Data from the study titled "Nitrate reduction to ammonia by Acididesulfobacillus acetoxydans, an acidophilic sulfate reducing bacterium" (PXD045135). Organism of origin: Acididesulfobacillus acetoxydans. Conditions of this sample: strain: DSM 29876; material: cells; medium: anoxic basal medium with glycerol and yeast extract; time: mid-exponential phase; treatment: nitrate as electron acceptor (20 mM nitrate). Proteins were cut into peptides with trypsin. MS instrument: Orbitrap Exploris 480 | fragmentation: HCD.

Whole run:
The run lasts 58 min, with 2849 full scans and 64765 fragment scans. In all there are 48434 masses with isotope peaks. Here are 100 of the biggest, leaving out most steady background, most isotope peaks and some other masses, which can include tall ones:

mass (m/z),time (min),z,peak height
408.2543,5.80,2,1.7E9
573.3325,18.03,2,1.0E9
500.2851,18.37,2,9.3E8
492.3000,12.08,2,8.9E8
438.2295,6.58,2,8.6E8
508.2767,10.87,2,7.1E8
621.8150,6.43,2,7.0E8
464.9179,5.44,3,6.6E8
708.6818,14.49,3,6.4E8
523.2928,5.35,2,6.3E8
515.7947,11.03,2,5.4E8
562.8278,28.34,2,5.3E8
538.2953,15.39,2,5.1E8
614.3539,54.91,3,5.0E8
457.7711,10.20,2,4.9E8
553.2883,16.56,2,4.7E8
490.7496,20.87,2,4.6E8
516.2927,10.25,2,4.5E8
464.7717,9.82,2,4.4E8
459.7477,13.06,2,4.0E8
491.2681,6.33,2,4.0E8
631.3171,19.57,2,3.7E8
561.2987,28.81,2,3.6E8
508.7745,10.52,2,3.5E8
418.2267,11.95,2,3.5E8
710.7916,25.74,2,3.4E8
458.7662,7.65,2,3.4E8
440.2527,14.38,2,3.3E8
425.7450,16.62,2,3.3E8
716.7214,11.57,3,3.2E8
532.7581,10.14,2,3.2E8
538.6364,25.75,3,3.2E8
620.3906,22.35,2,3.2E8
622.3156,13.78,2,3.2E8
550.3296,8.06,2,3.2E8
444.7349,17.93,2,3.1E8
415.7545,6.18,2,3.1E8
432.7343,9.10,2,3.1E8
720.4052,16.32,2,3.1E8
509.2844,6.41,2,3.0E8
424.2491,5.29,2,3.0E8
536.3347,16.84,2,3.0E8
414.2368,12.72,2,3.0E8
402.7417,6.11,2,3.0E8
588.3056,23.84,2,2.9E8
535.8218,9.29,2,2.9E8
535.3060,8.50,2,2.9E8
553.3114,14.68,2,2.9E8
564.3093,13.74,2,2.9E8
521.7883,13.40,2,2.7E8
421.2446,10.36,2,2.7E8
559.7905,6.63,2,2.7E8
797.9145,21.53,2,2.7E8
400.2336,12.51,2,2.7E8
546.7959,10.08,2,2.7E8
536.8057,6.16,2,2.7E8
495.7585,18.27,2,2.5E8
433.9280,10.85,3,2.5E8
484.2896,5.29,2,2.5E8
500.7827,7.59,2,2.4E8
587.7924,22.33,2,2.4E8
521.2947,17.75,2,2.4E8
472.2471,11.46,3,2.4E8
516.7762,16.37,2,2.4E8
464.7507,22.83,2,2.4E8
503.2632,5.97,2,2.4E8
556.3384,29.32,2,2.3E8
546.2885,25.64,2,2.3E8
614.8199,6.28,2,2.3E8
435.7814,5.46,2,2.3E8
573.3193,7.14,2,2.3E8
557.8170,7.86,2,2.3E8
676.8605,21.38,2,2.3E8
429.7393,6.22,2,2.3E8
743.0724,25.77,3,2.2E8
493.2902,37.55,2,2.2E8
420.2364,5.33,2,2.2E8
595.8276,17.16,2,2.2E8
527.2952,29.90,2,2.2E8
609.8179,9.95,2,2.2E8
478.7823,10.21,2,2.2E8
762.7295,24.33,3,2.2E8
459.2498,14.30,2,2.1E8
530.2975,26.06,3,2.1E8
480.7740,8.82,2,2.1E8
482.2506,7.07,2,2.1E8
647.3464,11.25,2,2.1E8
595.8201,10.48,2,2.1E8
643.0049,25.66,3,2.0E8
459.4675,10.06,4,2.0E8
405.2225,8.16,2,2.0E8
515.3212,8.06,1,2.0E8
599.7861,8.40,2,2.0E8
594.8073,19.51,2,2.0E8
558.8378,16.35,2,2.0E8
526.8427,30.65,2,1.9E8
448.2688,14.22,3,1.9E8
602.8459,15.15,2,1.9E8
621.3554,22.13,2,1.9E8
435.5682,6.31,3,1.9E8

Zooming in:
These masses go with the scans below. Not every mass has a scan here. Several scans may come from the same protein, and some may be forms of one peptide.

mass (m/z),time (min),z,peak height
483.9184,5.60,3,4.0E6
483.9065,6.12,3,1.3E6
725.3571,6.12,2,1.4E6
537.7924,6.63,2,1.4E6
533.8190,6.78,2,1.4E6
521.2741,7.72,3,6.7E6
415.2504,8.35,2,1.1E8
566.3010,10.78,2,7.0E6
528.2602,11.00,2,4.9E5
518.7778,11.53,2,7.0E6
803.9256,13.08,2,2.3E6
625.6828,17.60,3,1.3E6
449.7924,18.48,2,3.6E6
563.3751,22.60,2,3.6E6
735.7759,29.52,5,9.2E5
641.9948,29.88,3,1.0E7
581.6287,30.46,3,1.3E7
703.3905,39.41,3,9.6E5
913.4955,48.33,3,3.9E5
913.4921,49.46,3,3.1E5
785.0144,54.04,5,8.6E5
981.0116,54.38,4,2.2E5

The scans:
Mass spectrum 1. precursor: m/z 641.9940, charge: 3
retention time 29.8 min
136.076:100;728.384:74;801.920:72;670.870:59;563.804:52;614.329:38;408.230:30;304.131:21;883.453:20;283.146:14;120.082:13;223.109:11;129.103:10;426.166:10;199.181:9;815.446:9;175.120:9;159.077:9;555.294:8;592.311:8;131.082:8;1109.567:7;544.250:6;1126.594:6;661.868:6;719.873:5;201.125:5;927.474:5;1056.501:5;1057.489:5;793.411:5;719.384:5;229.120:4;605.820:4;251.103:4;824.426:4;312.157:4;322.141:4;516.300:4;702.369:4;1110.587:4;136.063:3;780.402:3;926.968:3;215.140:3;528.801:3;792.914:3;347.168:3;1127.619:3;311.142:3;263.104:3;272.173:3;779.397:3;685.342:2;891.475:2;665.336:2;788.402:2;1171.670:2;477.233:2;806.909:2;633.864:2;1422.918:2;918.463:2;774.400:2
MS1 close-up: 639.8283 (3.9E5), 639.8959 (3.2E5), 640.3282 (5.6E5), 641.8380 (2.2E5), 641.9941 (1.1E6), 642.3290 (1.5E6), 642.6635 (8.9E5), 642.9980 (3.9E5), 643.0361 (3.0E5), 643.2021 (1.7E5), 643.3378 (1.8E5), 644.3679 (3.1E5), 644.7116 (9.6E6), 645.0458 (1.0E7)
Peak assignments:
y1: 175.120
y4: 516.300
y6: 702.369
y7: 815.446
y7^2+: 408.230
y10: 1126.594
y10^2+: 563.804
y11^2+: 614.329
y12^2+: 670.870
y13^2+: 728.384
y14^2+: 801.920
y15^2+: 883.453
y16^2+: 926.968
b2: 159.077
b3: 322.141
y6-NH3: 685.342
y10-NH3: 1109.567
y10-NH3^2+: 555.294
y11-NH3^2+: 605.820
y12-H2O^2+: 661.868
y13-H2O^2+: 719.384
y13-NH3^2+: 719.873
y14-H2O^2+: 792.914
y14-NH3^2+: 793.411
y16-NH3^2+: 918.463
b3-H2O: 304.131
a2: 131.082
internal DL-CO: 201.125
internal LT: 215.140
internal SY-CO: 223.109
internal DL: 229.120
internal SY: 251.103
internal FD: 263.104
internal YF-CO: 283.146
internal YF: 311.142
internal PVD: 312.157
internal YFD: 426.166
internal FDLT: 477.233
imm F: 120.082
imm Y: 136.076
y16^2+ isotope: 927.474
Best candidate: ASYFDLTPVDLGENARR (firm, 99%)

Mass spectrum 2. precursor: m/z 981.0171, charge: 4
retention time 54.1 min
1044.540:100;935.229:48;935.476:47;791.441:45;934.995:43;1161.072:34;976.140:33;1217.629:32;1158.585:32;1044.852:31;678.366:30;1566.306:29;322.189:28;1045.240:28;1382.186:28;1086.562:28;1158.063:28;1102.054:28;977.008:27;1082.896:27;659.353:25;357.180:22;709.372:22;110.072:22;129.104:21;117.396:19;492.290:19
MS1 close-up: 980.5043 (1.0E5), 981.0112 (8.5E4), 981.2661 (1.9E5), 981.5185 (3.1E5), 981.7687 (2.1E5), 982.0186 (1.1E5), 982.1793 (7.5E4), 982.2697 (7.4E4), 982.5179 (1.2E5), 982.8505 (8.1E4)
Peak assignments:
y9: 1086.562
b3: 322.189
b5: 492.290
b7: 678.366
b8: 791.441
b14^2+: 709.372
internal GIDA: 357.180
imm H: 110.072
Best candidate: LAHGIDALPASLEEALTELSKDSVMKDALGEHIYQR (tentative, 60%); alternatively none of these (tentative, 40%)

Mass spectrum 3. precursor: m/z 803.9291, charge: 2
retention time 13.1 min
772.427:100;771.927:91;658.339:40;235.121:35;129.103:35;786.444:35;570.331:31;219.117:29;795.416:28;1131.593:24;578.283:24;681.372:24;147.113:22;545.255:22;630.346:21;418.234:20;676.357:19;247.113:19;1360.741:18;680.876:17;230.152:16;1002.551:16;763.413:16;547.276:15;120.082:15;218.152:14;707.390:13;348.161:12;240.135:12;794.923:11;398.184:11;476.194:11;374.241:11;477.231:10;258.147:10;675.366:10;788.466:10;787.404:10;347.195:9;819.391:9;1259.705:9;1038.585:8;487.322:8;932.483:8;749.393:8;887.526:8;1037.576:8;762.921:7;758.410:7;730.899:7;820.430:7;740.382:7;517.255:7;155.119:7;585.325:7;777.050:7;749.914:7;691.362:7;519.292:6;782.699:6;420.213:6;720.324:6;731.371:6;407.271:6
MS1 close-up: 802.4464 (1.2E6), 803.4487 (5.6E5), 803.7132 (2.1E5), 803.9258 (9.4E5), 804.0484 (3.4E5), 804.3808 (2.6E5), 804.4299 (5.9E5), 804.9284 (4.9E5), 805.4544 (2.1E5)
Peak assignments:
y1: 147.113
y3: 347.195
y4: 418.234
y5: 547.276
y6: 675.366
y7: 788.466
y8: 887.526
y9: 1002.551
y10: 1131.593
y11: 1259.705
y11^2+: 630.346
y12: 1360.741
y12^2+: 680.876
b2: 247.113
b3: 348.161
b6: 720.324
b7: 819.391
b8: 932.483
y1-H2O: 129.103
y2-H2O: 258.147
y6-NH3: 658.339
a2: 219.117
precursor-CH4SO^2+: 771.927
precursor-H2O^2+: 794.923
precursor-NH3^2+: 795.416
y12^2+ isotope: 681.372
precursor-CH4SO^2+ isotope: 772.427
Best candidate: M(+15.99)VTKEDVLKEAAEK (firm, 99%)

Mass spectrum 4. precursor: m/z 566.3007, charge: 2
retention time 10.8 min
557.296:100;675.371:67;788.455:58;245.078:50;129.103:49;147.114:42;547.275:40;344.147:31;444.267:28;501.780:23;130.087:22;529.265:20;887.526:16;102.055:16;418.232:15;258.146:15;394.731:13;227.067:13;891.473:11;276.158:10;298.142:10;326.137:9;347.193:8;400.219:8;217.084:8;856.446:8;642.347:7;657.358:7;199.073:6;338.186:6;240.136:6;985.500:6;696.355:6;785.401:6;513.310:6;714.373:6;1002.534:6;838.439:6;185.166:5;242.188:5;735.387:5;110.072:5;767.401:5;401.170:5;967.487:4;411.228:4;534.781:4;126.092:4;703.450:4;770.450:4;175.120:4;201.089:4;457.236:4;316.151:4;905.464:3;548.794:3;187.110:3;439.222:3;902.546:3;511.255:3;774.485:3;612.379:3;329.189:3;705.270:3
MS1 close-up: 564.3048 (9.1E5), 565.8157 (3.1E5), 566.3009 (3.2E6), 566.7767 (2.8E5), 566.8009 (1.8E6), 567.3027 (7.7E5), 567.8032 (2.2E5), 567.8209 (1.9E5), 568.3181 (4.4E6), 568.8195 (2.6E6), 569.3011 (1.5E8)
Relative to scan 3, this peptide measures about 475.26 Da lighter. The peaks in common include scan 3's y1, y3, y4, y5, y6, y7 and y8. Moved by the same mass: that scan's b8 to 457.236 (b4 here).
Peak assignments:
y1: 147.114
y2: 276.158
y3: 347.193
y4: 418.232
y5: 547.275
y6: 675.371
y6^2+: 338.186
y7: 788.455
y7^2+: 394.731
y8: 887.526
y8^2+: 444.267
y9^2+: 501.780
b2: 245.078
b3: 344.147
b4: 457.236
b6: 714.373
b7: 785.401
b8: 856.446
y1-H2O: 129.103
y1-NH3: 130.087
y2-H2O: 258.146
y4-H2O: 400.219
y5-H2O: 529.265
y6-H2O: 657.358
y7-H2O: 770.450
b2-H2O: 227.067
b3-H2O: 326.137
b4-H2O: 439.222
b6-H2O: 696.355
b7-H2O: 767.401
b8-H2O: 838.439
b9-H2O: 967.487
a1: 102.055
a2: 217.084
a3: 316.151
precursor-H2O^2+: 557.296
internal EA: 201.089
internal LK: 242.188
internal EAAE: 401.170
Best candidate: EDVLKEAAEK (firm, 99%)

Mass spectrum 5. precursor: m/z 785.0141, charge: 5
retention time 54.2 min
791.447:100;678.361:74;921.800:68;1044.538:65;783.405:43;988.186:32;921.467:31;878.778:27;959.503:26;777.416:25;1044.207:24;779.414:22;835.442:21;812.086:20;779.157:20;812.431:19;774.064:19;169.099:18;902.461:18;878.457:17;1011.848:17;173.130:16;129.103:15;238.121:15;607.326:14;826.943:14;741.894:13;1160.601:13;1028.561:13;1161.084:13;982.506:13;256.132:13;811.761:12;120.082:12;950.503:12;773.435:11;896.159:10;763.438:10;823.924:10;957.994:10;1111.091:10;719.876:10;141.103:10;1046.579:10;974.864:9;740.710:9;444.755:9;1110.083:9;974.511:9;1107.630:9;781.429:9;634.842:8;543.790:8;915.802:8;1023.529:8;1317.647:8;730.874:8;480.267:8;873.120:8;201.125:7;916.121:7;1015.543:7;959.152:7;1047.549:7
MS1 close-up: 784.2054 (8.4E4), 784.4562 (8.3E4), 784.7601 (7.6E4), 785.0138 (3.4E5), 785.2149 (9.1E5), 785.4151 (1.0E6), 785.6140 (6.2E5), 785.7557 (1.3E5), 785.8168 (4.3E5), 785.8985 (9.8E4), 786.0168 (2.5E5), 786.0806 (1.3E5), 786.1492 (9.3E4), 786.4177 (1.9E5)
Peak assignments:
y7: 902.461
y8: 1015.543
y9^2+: 543.790
y12^2+: 730.874
y14^2+: 823.924
y19^2+: 1110.083
y20^2+: 1160.601
y20^3+: 774.064
y21^3+: 811.761
y22^3+: 835.442
y23^3+: 878.457
y24^3+: 921.467
y25^3+: 959.152
y26^3+: 988.186
y27^3+: 1011.848
y28^3+: 1044.207
b6: 607.326
b7: 678.361
b8: 791.447
b9^2+: 444.755
b10^2+: 480.267
b11: 1046.579
b8-H2O: 773.435
b11-H2O: 1028.561
internal PAS-H2O: 238.121
internal PAS: 256.132
y24^3+ isotope: 921.800
y28^3+ isotope: 1044.538
Best candidate: LAHGIDALPASLEEALTELSKDSVMKDALGEHIYQR (good, 90%)

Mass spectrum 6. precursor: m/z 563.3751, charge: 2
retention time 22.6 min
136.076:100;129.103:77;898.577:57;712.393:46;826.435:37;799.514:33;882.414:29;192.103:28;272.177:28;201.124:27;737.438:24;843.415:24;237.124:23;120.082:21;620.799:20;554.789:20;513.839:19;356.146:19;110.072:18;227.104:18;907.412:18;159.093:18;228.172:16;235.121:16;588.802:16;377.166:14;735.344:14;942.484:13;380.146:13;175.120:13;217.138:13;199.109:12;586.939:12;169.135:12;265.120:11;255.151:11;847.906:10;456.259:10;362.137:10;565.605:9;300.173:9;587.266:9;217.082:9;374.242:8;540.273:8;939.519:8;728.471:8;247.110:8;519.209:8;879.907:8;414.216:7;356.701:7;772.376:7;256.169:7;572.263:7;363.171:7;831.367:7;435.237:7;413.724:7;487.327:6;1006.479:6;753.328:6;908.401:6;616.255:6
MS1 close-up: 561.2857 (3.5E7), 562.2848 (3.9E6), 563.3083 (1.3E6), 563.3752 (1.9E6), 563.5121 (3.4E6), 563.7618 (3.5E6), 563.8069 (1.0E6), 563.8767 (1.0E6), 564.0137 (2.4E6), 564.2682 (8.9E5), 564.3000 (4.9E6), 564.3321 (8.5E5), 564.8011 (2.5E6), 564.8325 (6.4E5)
Peak assignments:
y4: 374.242
y5: 487.327
y7: 728.471
y8: 799.514
y9: 898.577
y10^2+: 513.839
b2: 228.172
y1-H2O: 129.103
Best candidate: VKVAQIIGGLK (good, 90%)

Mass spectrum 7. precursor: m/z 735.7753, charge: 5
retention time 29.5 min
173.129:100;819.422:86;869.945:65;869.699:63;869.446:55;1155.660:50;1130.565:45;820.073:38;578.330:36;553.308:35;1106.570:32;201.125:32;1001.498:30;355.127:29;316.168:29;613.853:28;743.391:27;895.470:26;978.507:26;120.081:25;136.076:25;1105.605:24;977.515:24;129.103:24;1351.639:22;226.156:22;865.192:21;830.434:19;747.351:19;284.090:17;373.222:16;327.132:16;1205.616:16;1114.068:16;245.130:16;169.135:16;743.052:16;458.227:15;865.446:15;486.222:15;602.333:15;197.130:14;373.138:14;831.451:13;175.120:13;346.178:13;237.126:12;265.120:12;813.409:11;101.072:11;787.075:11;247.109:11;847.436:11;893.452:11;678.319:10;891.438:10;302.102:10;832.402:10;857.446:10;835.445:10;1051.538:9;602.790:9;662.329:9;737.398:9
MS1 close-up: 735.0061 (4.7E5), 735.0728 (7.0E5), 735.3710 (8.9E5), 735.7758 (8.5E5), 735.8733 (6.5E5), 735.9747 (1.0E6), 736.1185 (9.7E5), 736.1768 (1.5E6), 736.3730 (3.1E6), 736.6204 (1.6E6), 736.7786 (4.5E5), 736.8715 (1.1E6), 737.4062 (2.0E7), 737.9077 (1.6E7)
Peak assignments:
y14^2+: 747.351
y16^2+: 832.402
y19^2+: 1001.498
y21^2+: 1114.068
y21^3+: 743.052
y24^3+: 869.446
b2: 201.125
b8: 835.445
y1-H2O: 129.103
y8-NH3: 893.452
b10-H2O: 1051.538
a2: 173.129
imm Q: 101.072
imm F: 120.081
imm Y: 136.076
y21^3+ isotope: 743.391
Best candidate: TVAQQHGLYATFMPKPLQGINGSGMHSNQSLFSK (tentative, 60%); alternatively none of these (tentative, 40%)
Further peaks fit a co-eluting peptide: EGDALPVSAFSGREDGTFPLGTAAYEKR (4+), giving y1 175.120, b3 302.102, b4 373.138, b5 486.222, y6 737.398, y8 895.470, y10 1105.605

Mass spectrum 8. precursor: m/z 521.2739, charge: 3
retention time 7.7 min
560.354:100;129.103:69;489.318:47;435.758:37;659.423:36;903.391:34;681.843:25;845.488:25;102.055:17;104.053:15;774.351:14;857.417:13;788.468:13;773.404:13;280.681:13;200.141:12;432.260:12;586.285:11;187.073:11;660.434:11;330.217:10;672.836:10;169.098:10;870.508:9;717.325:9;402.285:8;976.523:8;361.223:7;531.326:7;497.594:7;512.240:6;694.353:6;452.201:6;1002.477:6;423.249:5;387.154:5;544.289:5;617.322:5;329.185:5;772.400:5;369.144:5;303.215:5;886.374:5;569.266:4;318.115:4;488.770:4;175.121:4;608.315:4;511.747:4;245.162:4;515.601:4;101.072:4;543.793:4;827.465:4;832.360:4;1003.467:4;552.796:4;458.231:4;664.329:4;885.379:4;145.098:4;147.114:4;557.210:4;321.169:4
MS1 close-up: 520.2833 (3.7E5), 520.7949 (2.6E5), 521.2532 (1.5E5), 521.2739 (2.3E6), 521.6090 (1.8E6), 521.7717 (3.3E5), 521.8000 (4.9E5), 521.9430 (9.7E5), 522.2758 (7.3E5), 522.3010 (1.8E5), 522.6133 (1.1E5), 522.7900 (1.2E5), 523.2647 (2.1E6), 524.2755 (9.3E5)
Peak assignments:
y1: 147.114
y2: 303.215
y3: 402.285
y4: 489.318
y4^2+: 245.162
y5: 560.354
y5^2+: 280.681
y6: 659.423
y6^2+: 330.217
y7: 788.468
y8: 845.488
y8^2+: 423.249
y9: 976.523
y9^2+: 488.770
y10^2+: 552.796
y11^2+: 617.322
y12^2+: 681.843
y13^3+: 497.594
b2: 200.141
b3: 329.185
b4: 458.231
b5: 586.285
b6: 717.325
b7: 774.351
b8: 903.391
b8^2+: 452.201
y1-H2O: 129.103
y10-H2O^2+: 543.793
y10-NH3^2+: 544.289
y11-H2O^2+: 608.315
y12-H2O^2+: 672.836
b5-NH3: 569.266
b8-H2O: 885.379
b8-NH3: 886.374
precursor-NH3^3+: 515.601
internal GE: 187.073
internal MGE: 318.115
internal EEQ-H2O: 369.144
internal EEQ: 387.154
imm Q: 101.072
imm E: 102.055
imm M: 104.053
Best candidate: AKEEQMGEVASVRK (firm, 99%)

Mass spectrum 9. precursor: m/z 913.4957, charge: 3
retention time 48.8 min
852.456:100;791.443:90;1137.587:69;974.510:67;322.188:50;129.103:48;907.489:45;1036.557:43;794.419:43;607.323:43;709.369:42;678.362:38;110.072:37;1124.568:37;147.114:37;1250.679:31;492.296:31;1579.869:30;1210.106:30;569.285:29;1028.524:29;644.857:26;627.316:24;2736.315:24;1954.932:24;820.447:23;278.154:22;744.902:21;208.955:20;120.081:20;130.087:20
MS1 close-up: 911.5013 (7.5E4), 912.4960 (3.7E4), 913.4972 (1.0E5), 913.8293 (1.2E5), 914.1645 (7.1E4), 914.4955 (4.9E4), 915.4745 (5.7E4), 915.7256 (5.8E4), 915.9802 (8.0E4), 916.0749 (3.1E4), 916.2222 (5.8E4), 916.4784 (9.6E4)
Relative to scan 5, this peptide measures about 1182.57 Da lighter. Recurring here: scan 5's b6, b7 and b8.
Peak assignments:
y1: 147.114
y2: 278.154
y7: 794.419
y8: 907.489
y9: 1036.557
y10: 1137.587
y10^2+: 569.285
y11: 1250.679
y18^2+: 974.510
b3: 322.188
b5: 492.296
b6: 607.323
b7: 678.362
b8: 791.443
b13^2+: 644.857
b14^2+: 709.369
b15^2+: 744.902
y1-H2O: 129.103
y1-NH3: 130.087
imm H: 110.072
Best candidate: LAHGIDALPASLEEALTELSKDSVMK (good, 90%)

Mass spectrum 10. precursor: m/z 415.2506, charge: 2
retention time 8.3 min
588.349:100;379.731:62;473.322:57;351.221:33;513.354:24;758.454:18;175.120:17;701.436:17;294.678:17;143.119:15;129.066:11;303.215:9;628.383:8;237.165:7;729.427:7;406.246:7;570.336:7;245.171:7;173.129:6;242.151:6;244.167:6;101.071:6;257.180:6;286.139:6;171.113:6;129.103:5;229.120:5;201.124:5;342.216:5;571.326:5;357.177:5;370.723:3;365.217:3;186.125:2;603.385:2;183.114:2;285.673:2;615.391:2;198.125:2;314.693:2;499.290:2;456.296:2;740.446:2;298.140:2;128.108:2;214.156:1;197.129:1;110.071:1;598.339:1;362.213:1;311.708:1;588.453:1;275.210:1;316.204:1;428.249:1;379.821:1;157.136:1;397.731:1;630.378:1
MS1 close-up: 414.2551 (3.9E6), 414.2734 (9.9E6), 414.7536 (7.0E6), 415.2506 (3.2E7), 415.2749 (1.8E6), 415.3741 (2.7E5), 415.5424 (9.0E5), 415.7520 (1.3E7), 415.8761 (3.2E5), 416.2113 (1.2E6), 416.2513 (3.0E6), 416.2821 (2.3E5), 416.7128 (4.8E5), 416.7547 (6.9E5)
Peak assignments:
y1: 175.120
y2: 303.215
y4: 473.322
y4^2+: 237.165
y5: 588.349
y5^2+: 294.678
y6: 701.436
y6^2+: 351.221
y7: 758.454
y7^2+: 379.731
b2: 129.066
b3: 242.151
b4: 357.177
y4-NH3: 456.296
y5-H2O: 570.336
y5-NH3: 571.326
y5-H2O^2+: 285.673
y6-H2O^2+: 342.216
y7-H2O: 740.446
y7-H2O^2+: 370.723
a2: 101.071
a3: 214.156
precursor-H2O^2+: 406.246
internal GL-CO: 143.119
internal GL: 171.113
internal LD-CO: 201.124
internal LD: 229.120
internal GLD: 286.139
Best candidate: AGLDGIKR (firm, 99%)

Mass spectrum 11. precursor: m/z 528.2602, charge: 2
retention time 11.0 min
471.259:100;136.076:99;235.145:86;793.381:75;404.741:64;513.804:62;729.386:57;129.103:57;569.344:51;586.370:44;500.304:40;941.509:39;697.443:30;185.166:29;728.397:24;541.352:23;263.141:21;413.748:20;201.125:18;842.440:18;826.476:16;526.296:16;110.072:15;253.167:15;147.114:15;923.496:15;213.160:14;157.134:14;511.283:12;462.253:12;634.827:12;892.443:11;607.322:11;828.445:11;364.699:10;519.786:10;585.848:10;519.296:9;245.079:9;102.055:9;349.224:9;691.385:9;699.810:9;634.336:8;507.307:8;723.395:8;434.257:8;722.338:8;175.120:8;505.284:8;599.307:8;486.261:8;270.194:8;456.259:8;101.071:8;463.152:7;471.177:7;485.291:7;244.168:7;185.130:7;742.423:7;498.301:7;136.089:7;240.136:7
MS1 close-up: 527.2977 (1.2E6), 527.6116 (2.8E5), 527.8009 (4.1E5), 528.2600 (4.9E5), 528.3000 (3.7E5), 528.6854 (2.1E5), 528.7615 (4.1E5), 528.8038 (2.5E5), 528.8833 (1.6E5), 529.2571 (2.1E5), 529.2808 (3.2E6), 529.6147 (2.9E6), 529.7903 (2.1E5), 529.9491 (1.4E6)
Peak assignments:
y1: 147.114
y5: 607.322
y6: 722.338
y7: 793.381
y8: 892.443
b2: 263.141
y1-H2O: 129.103
y2-NH3: 201.125
y7-CH4SO: 729.386
a2: 235.145
internal ADM(+15.99)E: 463.152
imm E: 102.055
imm Y: 136.076
Best candidate: YVADM(+15.99)ELAK (firm, 99%)

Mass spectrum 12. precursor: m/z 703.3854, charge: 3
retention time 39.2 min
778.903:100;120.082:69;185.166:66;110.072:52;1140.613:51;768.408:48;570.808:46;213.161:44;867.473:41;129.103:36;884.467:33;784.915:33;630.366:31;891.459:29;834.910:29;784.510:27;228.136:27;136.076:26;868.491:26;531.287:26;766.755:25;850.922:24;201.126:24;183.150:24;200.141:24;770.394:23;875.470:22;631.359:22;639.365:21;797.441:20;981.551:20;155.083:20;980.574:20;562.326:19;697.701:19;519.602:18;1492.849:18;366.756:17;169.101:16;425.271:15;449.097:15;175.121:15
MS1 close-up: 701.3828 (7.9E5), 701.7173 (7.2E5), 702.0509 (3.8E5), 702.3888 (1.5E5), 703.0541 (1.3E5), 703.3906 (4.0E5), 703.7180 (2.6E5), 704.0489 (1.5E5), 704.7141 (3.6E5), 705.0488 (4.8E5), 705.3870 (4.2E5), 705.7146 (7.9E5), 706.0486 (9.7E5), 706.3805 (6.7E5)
Peak assignments:
y6: 639.365
y7: 768.408
y8: 867.473
y9: 980.574
y14^2+: 778.903
b2: 213.161
y1-H2O: 129.103
y14-NH3^2+: 770.394
y16-NH3^2+: 875.470
a2: 185.166
precursor-NH3^3+: 697.701
imm H: 110.072
imm F: 120.082
Best candidate: VLEPLPNAM(+15.99)FLVELANGHK (good, 90%)

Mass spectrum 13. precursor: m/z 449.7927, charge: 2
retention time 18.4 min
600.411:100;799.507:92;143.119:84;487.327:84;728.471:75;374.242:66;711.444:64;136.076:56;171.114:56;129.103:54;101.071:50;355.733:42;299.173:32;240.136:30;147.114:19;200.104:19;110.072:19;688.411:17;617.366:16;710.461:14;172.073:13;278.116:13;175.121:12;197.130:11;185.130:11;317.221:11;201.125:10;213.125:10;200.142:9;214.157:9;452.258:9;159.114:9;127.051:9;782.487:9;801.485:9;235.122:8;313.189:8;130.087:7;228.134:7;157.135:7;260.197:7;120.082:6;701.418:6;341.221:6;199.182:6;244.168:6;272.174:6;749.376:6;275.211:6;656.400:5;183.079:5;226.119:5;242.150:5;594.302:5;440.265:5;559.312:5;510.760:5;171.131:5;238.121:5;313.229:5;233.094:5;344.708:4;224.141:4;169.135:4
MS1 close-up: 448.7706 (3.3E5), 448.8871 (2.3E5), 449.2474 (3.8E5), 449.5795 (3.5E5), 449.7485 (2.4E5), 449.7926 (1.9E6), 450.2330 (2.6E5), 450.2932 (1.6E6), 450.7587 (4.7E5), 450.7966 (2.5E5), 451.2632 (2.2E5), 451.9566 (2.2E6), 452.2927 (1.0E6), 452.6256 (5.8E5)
Against scan 6, the neutral mass is about 227.16 Da lighter. Shared peaks include that scan's y4, y5, y7 and y8.
Peak assignments:
y1: 147.114
y2: 260.197
y3: 317.221
y4: 374.242
y5: 487.327
y5^2+: 244.168
y6: 600.411
y7: 728.471
y8: 799.507
b2: 171.114
b3: 299.173
y1-H2O: 129.103
y1-NH3: 130.087
y7-NH3: 711.444
y8-NH3: 782.487
a2: 143.119
internal AQ: 200.104
internal QI-CO: 214.157
internal IGG: 228.134
internal QI: 242.150
internal AQI: 313.189
internal IIGG: 341.221
imm Q: 101.071
Best candidate: VAQIIGGLK (firm, 99%)

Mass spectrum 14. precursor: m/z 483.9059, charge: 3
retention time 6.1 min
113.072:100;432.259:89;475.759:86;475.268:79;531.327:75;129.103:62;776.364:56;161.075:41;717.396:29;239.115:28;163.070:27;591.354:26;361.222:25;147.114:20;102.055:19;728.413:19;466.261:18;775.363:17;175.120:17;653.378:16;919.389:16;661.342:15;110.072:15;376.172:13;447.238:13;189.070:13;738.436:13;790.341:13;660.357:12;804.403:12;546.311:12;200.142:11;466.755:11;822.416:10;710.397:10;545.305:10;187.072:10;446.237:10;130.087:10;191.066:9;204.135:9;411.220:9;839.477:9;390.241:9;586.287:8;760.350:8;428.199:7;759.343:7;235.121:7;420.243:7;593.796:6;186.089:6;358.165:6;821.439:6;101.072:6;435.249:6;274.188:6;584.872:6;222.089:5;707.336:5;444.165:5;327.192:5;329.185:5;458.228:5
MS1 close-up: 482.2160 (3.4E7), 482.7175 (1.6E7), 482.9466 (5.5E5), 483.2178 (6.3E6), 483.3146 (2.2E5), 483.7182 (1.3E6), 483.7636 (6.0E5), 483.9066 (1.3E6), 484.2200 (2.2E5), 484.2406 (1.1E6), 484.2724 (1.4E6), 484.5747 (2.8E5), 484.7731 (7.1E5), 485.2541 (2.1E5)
Against scan 8, the neutral mass is about 112.10 Da lighter. Shared peaks include that scan's b2, b3, b4 and b5.
Peak assignments:
y1: 175.120
y2: 274.188
y3: 361.222
y4: 432.259
y5: 531.327
y7: 717.396
b2: 200.142
b3: 329.185
b4: 458.228
b5: 586.287
b7: 790.341
b8: 919.389
b6-H2O^2+: 358.165
imm Q: 101.072
imm E: 102.055
Best candidate: AKEEQM(+15.99)GEVASVR (firm, 99%)

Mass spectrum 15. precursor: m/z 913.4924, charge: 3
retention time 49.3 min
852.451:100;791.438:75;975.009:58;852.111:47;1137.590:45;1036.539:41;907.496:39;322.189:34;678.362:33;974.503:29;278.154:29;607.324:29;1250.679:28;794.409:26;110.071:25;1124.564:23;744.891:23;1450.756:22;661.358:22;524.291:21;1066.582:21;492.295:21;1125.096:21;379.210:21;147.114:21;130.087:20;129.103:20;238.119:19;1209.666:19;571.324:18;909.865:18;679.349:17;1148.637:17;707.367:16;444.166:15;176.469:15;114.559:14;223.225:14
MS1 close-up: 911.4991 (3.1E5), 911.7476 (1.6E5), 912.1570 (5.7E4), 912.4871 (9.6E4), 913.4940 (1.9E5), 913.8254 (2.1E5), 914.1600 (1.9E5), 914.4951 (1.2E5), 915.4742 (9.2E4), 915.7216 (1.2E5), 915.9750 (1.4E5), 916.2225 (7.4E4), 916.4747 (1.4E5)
The same precursor as scan 9. Shared peaks include that scan's y1, y2, y7, y8, y9, y10, y11 and y18^2+.
Peak assignments:
y1: 147.114
y2: 278.154
y7: 794.409
y8: 907.496
y9: 1036.539
y10: 1137.590
y11: 1250.679
y12^2+: 661.358
y13: 1450.756
y18^2+: 974.503
y20^2+: 1066.582
y24^3+: 852.111
b3: 322.189
b4: 379.210
b5: 492.295
b6: 607.324
b7: 678.362
b8: 791.438
b15^2+: 744.891
y1-H2O: 129.103
y1-NH3: 130.087
b12-H2O^2+: 571.324
imm H: 110.071
y24^3+ isotope: 852.451
y18^2+ isotope: 975.009
Best candidate: LAHGIDALPASLEEALTELSKDSVMK (firm, 99%)

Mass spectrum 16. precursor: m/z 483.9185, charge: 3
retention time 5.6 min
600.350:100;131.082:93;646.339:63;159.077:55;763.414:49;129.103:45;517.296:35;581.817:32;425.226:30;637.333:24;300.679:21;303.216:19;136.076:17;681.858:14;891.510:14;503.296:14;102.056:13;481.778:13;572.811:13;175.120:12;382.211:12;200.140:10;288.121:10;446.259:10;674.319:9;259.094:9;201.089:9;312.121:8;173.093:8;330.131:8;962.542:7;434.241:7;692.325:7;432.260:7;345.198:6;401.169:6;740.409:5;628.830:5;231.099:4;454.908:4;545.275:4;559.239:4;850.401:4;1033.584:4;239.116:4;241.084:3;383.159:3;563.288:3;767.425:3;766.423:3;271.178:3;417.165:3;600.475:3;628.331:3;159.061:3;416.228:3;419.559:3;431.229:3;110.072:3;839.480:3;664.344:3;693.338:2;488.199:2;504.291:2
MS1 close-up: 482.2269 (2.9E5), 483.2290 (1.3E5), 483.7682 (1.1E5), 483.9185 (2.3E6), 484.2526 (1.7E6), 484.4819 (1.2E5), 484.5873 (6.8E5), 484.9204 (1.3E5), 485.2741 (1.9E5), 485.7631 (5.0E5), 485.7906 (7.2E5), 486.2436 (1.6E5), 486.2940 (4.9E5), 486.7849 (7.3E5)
Peak assignments:
y1: 175.120
y2: 303.216
y3: 432.260
y4: 503.296
y5: 600.350
y5^2+: 300.679
y6: 763.414
y6^2+: 382.211
y7: 891.510
y7^2+: 446.259
y8: 962.542
y8^2+: 481.778
y9: 1033.584
y9^2+: 517.296
y10^2+: 581.817
y11^2+: 646.339
y11^3+: 431.229
y12^2+: 681.858
y12^3+: 454.908
b2: 159.077
b3: 288.121
b4: 417.165
b5: 488.199
b6: 559.239
b8: 850.401
y10-H2O^2+: 572.811
y11-H2O^2+: 637.333
a2: 131.082
internal AE-CO: 173.093
internal AK: 200.140
internal AE: 201.089
internal EE-CO: 231.099
internal EE-H2O: 241.084
internal EE: 259.094
internal AAK: 271.178
internal AEE-H2O: 312.121
internal AEE: 330.131
internal AEEA: 401.169
internal AAKY: 434.241
imm E: 102.056
imm Y: 136.076
Best candidate: SAEEAAKYPAEKR (firm, 99%)

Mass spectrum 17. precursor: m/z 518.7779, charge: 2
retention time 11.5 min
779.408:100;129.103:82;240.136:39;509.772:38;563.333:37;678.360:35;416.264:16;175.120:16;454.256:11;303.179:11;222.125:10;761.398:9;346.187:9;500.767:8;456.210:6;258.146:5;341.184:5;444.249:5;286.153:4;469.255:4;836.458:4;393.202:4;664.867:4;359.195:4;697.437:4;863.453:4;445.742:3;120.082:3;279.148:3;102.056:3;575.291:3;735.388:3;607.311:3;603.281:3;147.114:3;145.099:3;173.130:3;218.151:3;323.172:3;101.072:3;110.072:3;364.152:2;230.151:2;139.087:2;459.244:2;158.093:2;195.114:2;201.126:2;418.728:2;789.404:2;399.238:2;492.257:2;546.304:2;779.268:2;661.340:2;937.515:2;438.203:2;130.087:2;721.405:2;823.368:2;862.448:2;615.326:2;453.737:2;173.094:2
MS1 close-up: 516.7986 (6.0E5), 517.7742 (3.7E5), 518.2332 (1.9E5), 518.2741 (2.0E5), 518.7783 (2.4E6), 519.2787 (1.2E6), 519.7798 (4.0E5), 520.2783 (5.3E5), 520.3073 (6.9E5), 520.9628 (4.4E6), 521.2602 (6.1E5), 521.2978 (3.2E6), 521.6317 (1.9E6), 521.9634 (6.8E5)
Peak assignments:
y1: 175.120
y2: 303.179
y3: 416.264
y4: 563.333
y5: 678.360
y6: 779.408
y7^2+: 454.256
b2: 258.146
b3: 359.195
y1-NH3: 158.093
y2-NH3: 286.153
y3-NH3: 399.238
y4-NH3: 546.304
y5-NH3: 661.340
y6-H2O: 761.398
y7-NH3^2+: 445.742
b2-H2O: 240.136
b3-H2O: 341.184
b4-H2O: 456.210
b5-H2O: 603.281
a1: 102.056
a2: 230.151
precursor-H2O^2+: 509.772
internal TDF: 364.152
imm Q: 101.072
imm F: 120.082
Best candidate: EKTDFLQR (firm, 99%)

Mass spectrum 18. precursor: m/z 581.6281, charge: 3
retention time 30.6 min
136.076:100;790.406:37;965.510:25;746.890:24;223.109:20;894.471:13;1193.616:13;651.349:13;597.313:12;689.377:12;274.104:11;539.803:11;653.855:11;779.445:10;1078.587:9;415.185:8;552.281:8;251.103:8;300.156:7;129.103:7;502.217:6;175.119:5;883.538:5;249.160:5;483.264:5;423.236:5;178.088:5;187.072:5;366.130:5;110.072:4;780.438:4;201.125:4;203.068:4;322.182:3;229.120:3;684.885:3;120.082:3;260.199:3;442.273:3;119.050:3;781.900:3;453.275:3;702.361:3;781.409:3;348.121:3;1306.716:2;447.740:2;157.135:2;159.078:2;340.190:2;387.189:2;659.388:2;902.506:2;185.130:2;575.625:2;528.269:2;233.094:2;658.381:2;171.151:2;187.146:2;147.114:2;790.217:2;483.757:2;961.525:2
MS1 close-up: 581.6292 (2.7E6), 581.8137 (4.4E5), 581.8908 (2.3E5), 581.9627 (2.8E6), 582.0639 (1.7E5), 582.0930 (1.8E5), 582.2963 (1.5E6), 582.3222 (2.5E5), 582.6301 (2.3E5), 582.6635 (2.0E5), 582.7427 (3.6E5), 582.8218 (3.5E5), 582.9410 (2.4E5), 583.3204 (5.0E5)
Peak assignments:
y1: 175.119
y3: 423.236
y4: 552.281
y5: 651.349
y6: 779.445
y7: 894.471
y7^2+: 447.740
y8: 965.510
y8^2+: 483.264
y9: 1078.587
y9^2+: 539.803
y10: 1193.616
y10^2+: 597.313
y11: 1306.716
y11^2+: 653.855
y12^2+: 689.377
y13^2+: 746.890
y14^2+: 790.406
b2: 251.103
b3: 366.130
y14-H2O^2+: 781.409
y14-NH3^2+: 781.900
b2-H2O: 233.094
b3-H2O: 348.121
a2: 223.109
precursor-H2O^3+: 575.625
internal AL-CO: 157.135
internal DA-CO: 159.078
internal AL: 185.130
internal DA: 187.072
internal LD-CO: 201.125
internal SD: 203.068
internal LD: 229.120
internal SDA: 274.104
internal DAL: 300.156
internal SDAL: 387.189
internal DALD: 415.185
imm F: 120.082
imm Y: 136.076
Best candidate: YSDALDIADKVETFR (firm, 99%)

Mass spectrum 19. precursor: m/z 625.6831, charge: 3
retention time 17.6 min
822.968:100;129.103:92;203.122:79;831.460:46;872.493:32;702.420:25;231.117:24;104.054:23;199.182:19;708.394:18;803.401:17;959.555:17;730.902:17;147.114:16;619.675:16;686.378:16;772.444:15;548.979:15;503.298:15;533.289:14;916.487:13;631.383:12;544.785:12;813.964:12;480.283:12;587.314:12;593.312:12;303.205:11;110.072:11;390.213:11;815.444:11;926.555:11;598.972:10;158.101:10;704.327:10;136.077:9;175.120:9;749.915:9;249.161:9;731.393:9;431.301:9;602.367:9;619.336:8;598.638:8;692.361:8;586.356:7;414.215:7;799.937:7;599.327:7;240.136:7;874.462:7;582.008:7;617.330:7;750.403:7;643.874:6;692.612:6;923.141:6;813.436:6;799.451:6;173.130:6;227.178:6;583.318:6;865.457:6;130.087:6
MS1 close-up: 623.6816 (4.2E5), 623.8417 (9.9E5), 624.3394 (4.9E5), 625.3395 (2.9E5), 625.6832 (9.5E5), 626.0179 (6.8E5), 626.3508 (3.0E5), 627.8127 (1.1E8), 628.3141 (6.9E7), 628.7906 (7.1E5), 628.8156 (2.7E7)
Peak assignments:
y1: 147.114
y3: 303.205
y4: 431.301
y6: 631.383
y7: 702.420
y8: 831.460
y9: 959.555
y9^2+: 480.283
y11^2+: 586.356
y12^2+: 643.874
y13^2+: 708.394
y14^2+: 772.444
y15^2+: 822.968
y15^3+: 548.979
y16^2+: 872.493
y16^3+: 582.008
b2: 231.117
b6: 704.327
b7: 803.401
b8: 916.487
b10^2+: 587.314
b15^2+: 815.444
y1-H2O: 129.103
y1-NH3: 130.087
y15-H2O^2+: 813.964
a2: 203.122
precursor-H2O^3+: 619.675
imm M: 104.054
Best candidate: MVTKEDVLKEAAEKGVK (firm, 99%)

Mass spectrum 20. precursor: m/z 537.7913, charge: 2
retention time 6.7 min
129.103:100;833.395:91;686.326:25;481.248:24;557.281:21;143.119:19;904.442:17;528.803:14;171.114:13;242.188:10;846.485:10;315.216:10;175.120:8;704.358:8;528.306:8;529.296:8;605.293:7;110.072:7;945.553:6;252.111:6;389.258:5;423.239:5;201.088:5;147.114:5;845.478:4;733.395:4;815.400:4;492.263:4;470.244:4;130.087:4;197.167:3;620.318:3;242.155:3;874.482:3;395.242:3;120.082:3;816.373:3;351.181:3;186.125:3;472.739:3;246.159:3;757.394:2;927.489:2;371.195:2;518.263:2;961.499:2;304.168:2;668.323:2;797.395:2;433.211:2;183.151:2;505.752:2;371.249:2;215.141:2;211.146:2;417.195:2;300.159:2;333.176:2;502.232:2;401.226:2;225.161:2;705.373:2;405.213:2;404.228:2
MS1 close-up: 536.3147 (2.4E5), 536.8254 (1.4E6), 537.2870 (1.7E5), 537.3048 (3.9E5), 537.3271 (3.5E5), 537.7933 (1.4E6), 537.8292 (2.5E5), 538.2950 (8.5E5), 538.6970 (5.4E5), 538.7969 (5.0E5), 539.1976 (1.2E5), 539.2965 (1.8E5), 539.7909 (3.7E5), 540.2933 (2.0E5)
Peak assignments:
y1: 175.120
y4: 470.244
y5: 557.281
y6: 686.326
y7: 833.395
y7^2+: 417.195
y8: 961.499
y8^2+: 481.248
b2: 242.188
b3: 389.258
y6-H2O: 668.323
y7-NH3: 816.373
y8-NH3^2+: 472.739
b2-NH3: 225.161
b3-H2O: 371.249
internal KFE: 405.213
imm H: 110.072
imm F: 120.082
Best candidate: LKFESGTHR (firm, 99%)
Further peaks fit a co-eluting peptide: AVAEVSNAGKE (2+), giving b2 171.114, y3 333.176, b4 371.195, y5 518.263, y6 605.293, y7 704.358, y9 904.442, b10 927.489

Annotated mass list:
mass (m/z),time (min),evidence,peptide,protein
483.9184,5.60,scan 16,SAEEAAKYPAEKR,"Uncharacterized ArCR, COG2043 (A0A8S0Y2D8)"
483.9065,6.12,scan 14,AKEEQM(+15.99)GEVASVR,prfA
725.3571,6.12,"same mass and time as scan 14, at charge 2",AKEEQM(+15.99)GEVASVR,prfA
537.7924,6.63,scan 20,LKFESGTHR,prfA
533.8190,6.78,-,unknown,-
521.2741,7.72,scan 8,AKEEQMGEVASVRK,prfA
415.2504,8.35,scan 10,AGLDGIKR,Glutamine synthetase (A0A8S0VWU5)
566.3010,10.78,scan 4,EDVLKEAAEK,Glutamine synthetase (A0A8S0VWU5)
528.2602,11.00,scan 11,YVADM(+15.99)ELAK,"Uncharacterized ArCR, COG2043 (A0A8S0Y2D8)"
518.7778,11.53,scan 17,EKTDFLQR,Transaldolase (A0A8S0W1Y0)
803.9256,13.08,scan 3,M(+15.99)VTKEDVLKEAAEK,Glutamine synthetase (A0A8S0VWU5)
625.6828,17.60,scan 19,MVTKEDVLKEAAEKGVK,Glutamine synthetase (A0A8S0VWU5)
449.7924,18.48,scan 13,VAQIIGGLK,RmlC-like jelly roll fold (A0A8S0Y3Z5)
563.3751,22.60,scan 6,VKVAQIIGGLK,RmlC-like jelly roll fold (A0A8S0Y3Z5)
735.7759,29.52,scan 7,TVAQQHGLYATFMPKPLQGINGSGMHSNQSLFSK (uncertain),"Glutamine synthetase (A0A8S0VWU5), if the peptide is right"
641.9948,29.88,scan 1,ASYFDLTPVDLGENARR,Glutamine synthetase (A0A8S0VWU5)
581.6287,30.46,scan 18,YSDALDIADKVETFR,Glutamine synthetase (A0A8S0VWU5)
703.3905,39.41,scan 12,VLEPLPNAM(+15.99)FLVELANGHK,infA
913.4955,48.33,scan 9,LAHGIDALPASLEEALTELSKDSVMK,Glutamine synthetase (A0A8S0VWU5)
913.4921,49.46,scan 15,LAHGIDALPASLEEALTELSKDSVMK,Glutamine synthetase (A0A8S0VWU5)
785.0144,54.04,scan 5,LAHGIDALPASLEEALTELSKDSVMKDALGEHIYQR,Glutamine synthetase (A0A8S0VWU5)
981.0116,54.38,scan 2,LAHGIDALPASLEEALTELSKDSVMKDALGEHIYQR (uncertain),"Glutamine synthetase (A0A8S0VWU5), if the peptide is right"

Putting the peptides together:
- Scans 1, 3, 4, 5, 9, 10, 15, 18 and 19: 8 peptides of Glutamine synthetase (DEACI_1897, A0A8S0VWU5). These scans cover residues 1-17, 151-167, 198-212, 350-357 and 378-413 of its 441 residues. Scans 2 and 7 may belong here too.
- Scans 6 and 13: 2 peptides of RmlC-like jelly roll fold (DEACI_1730, A0A8S0Y3Z5). These scans cover residues 192-202 of its 230 residues.
- Scans 8, 14 and 20: 3 peptides of Peptide chain release factor 1 (prfA, A0A8S0XAE8). These scans cover residues 174-182 and 280-293 of its 356 residues.
- Scans 11 and 16: 2 peptides of Uncharacterized ArCR, COG2043 (DEACI_1328, A0A8S0Y2D8). These scans cover residues 35-47 and 100-108 of its 261 residues.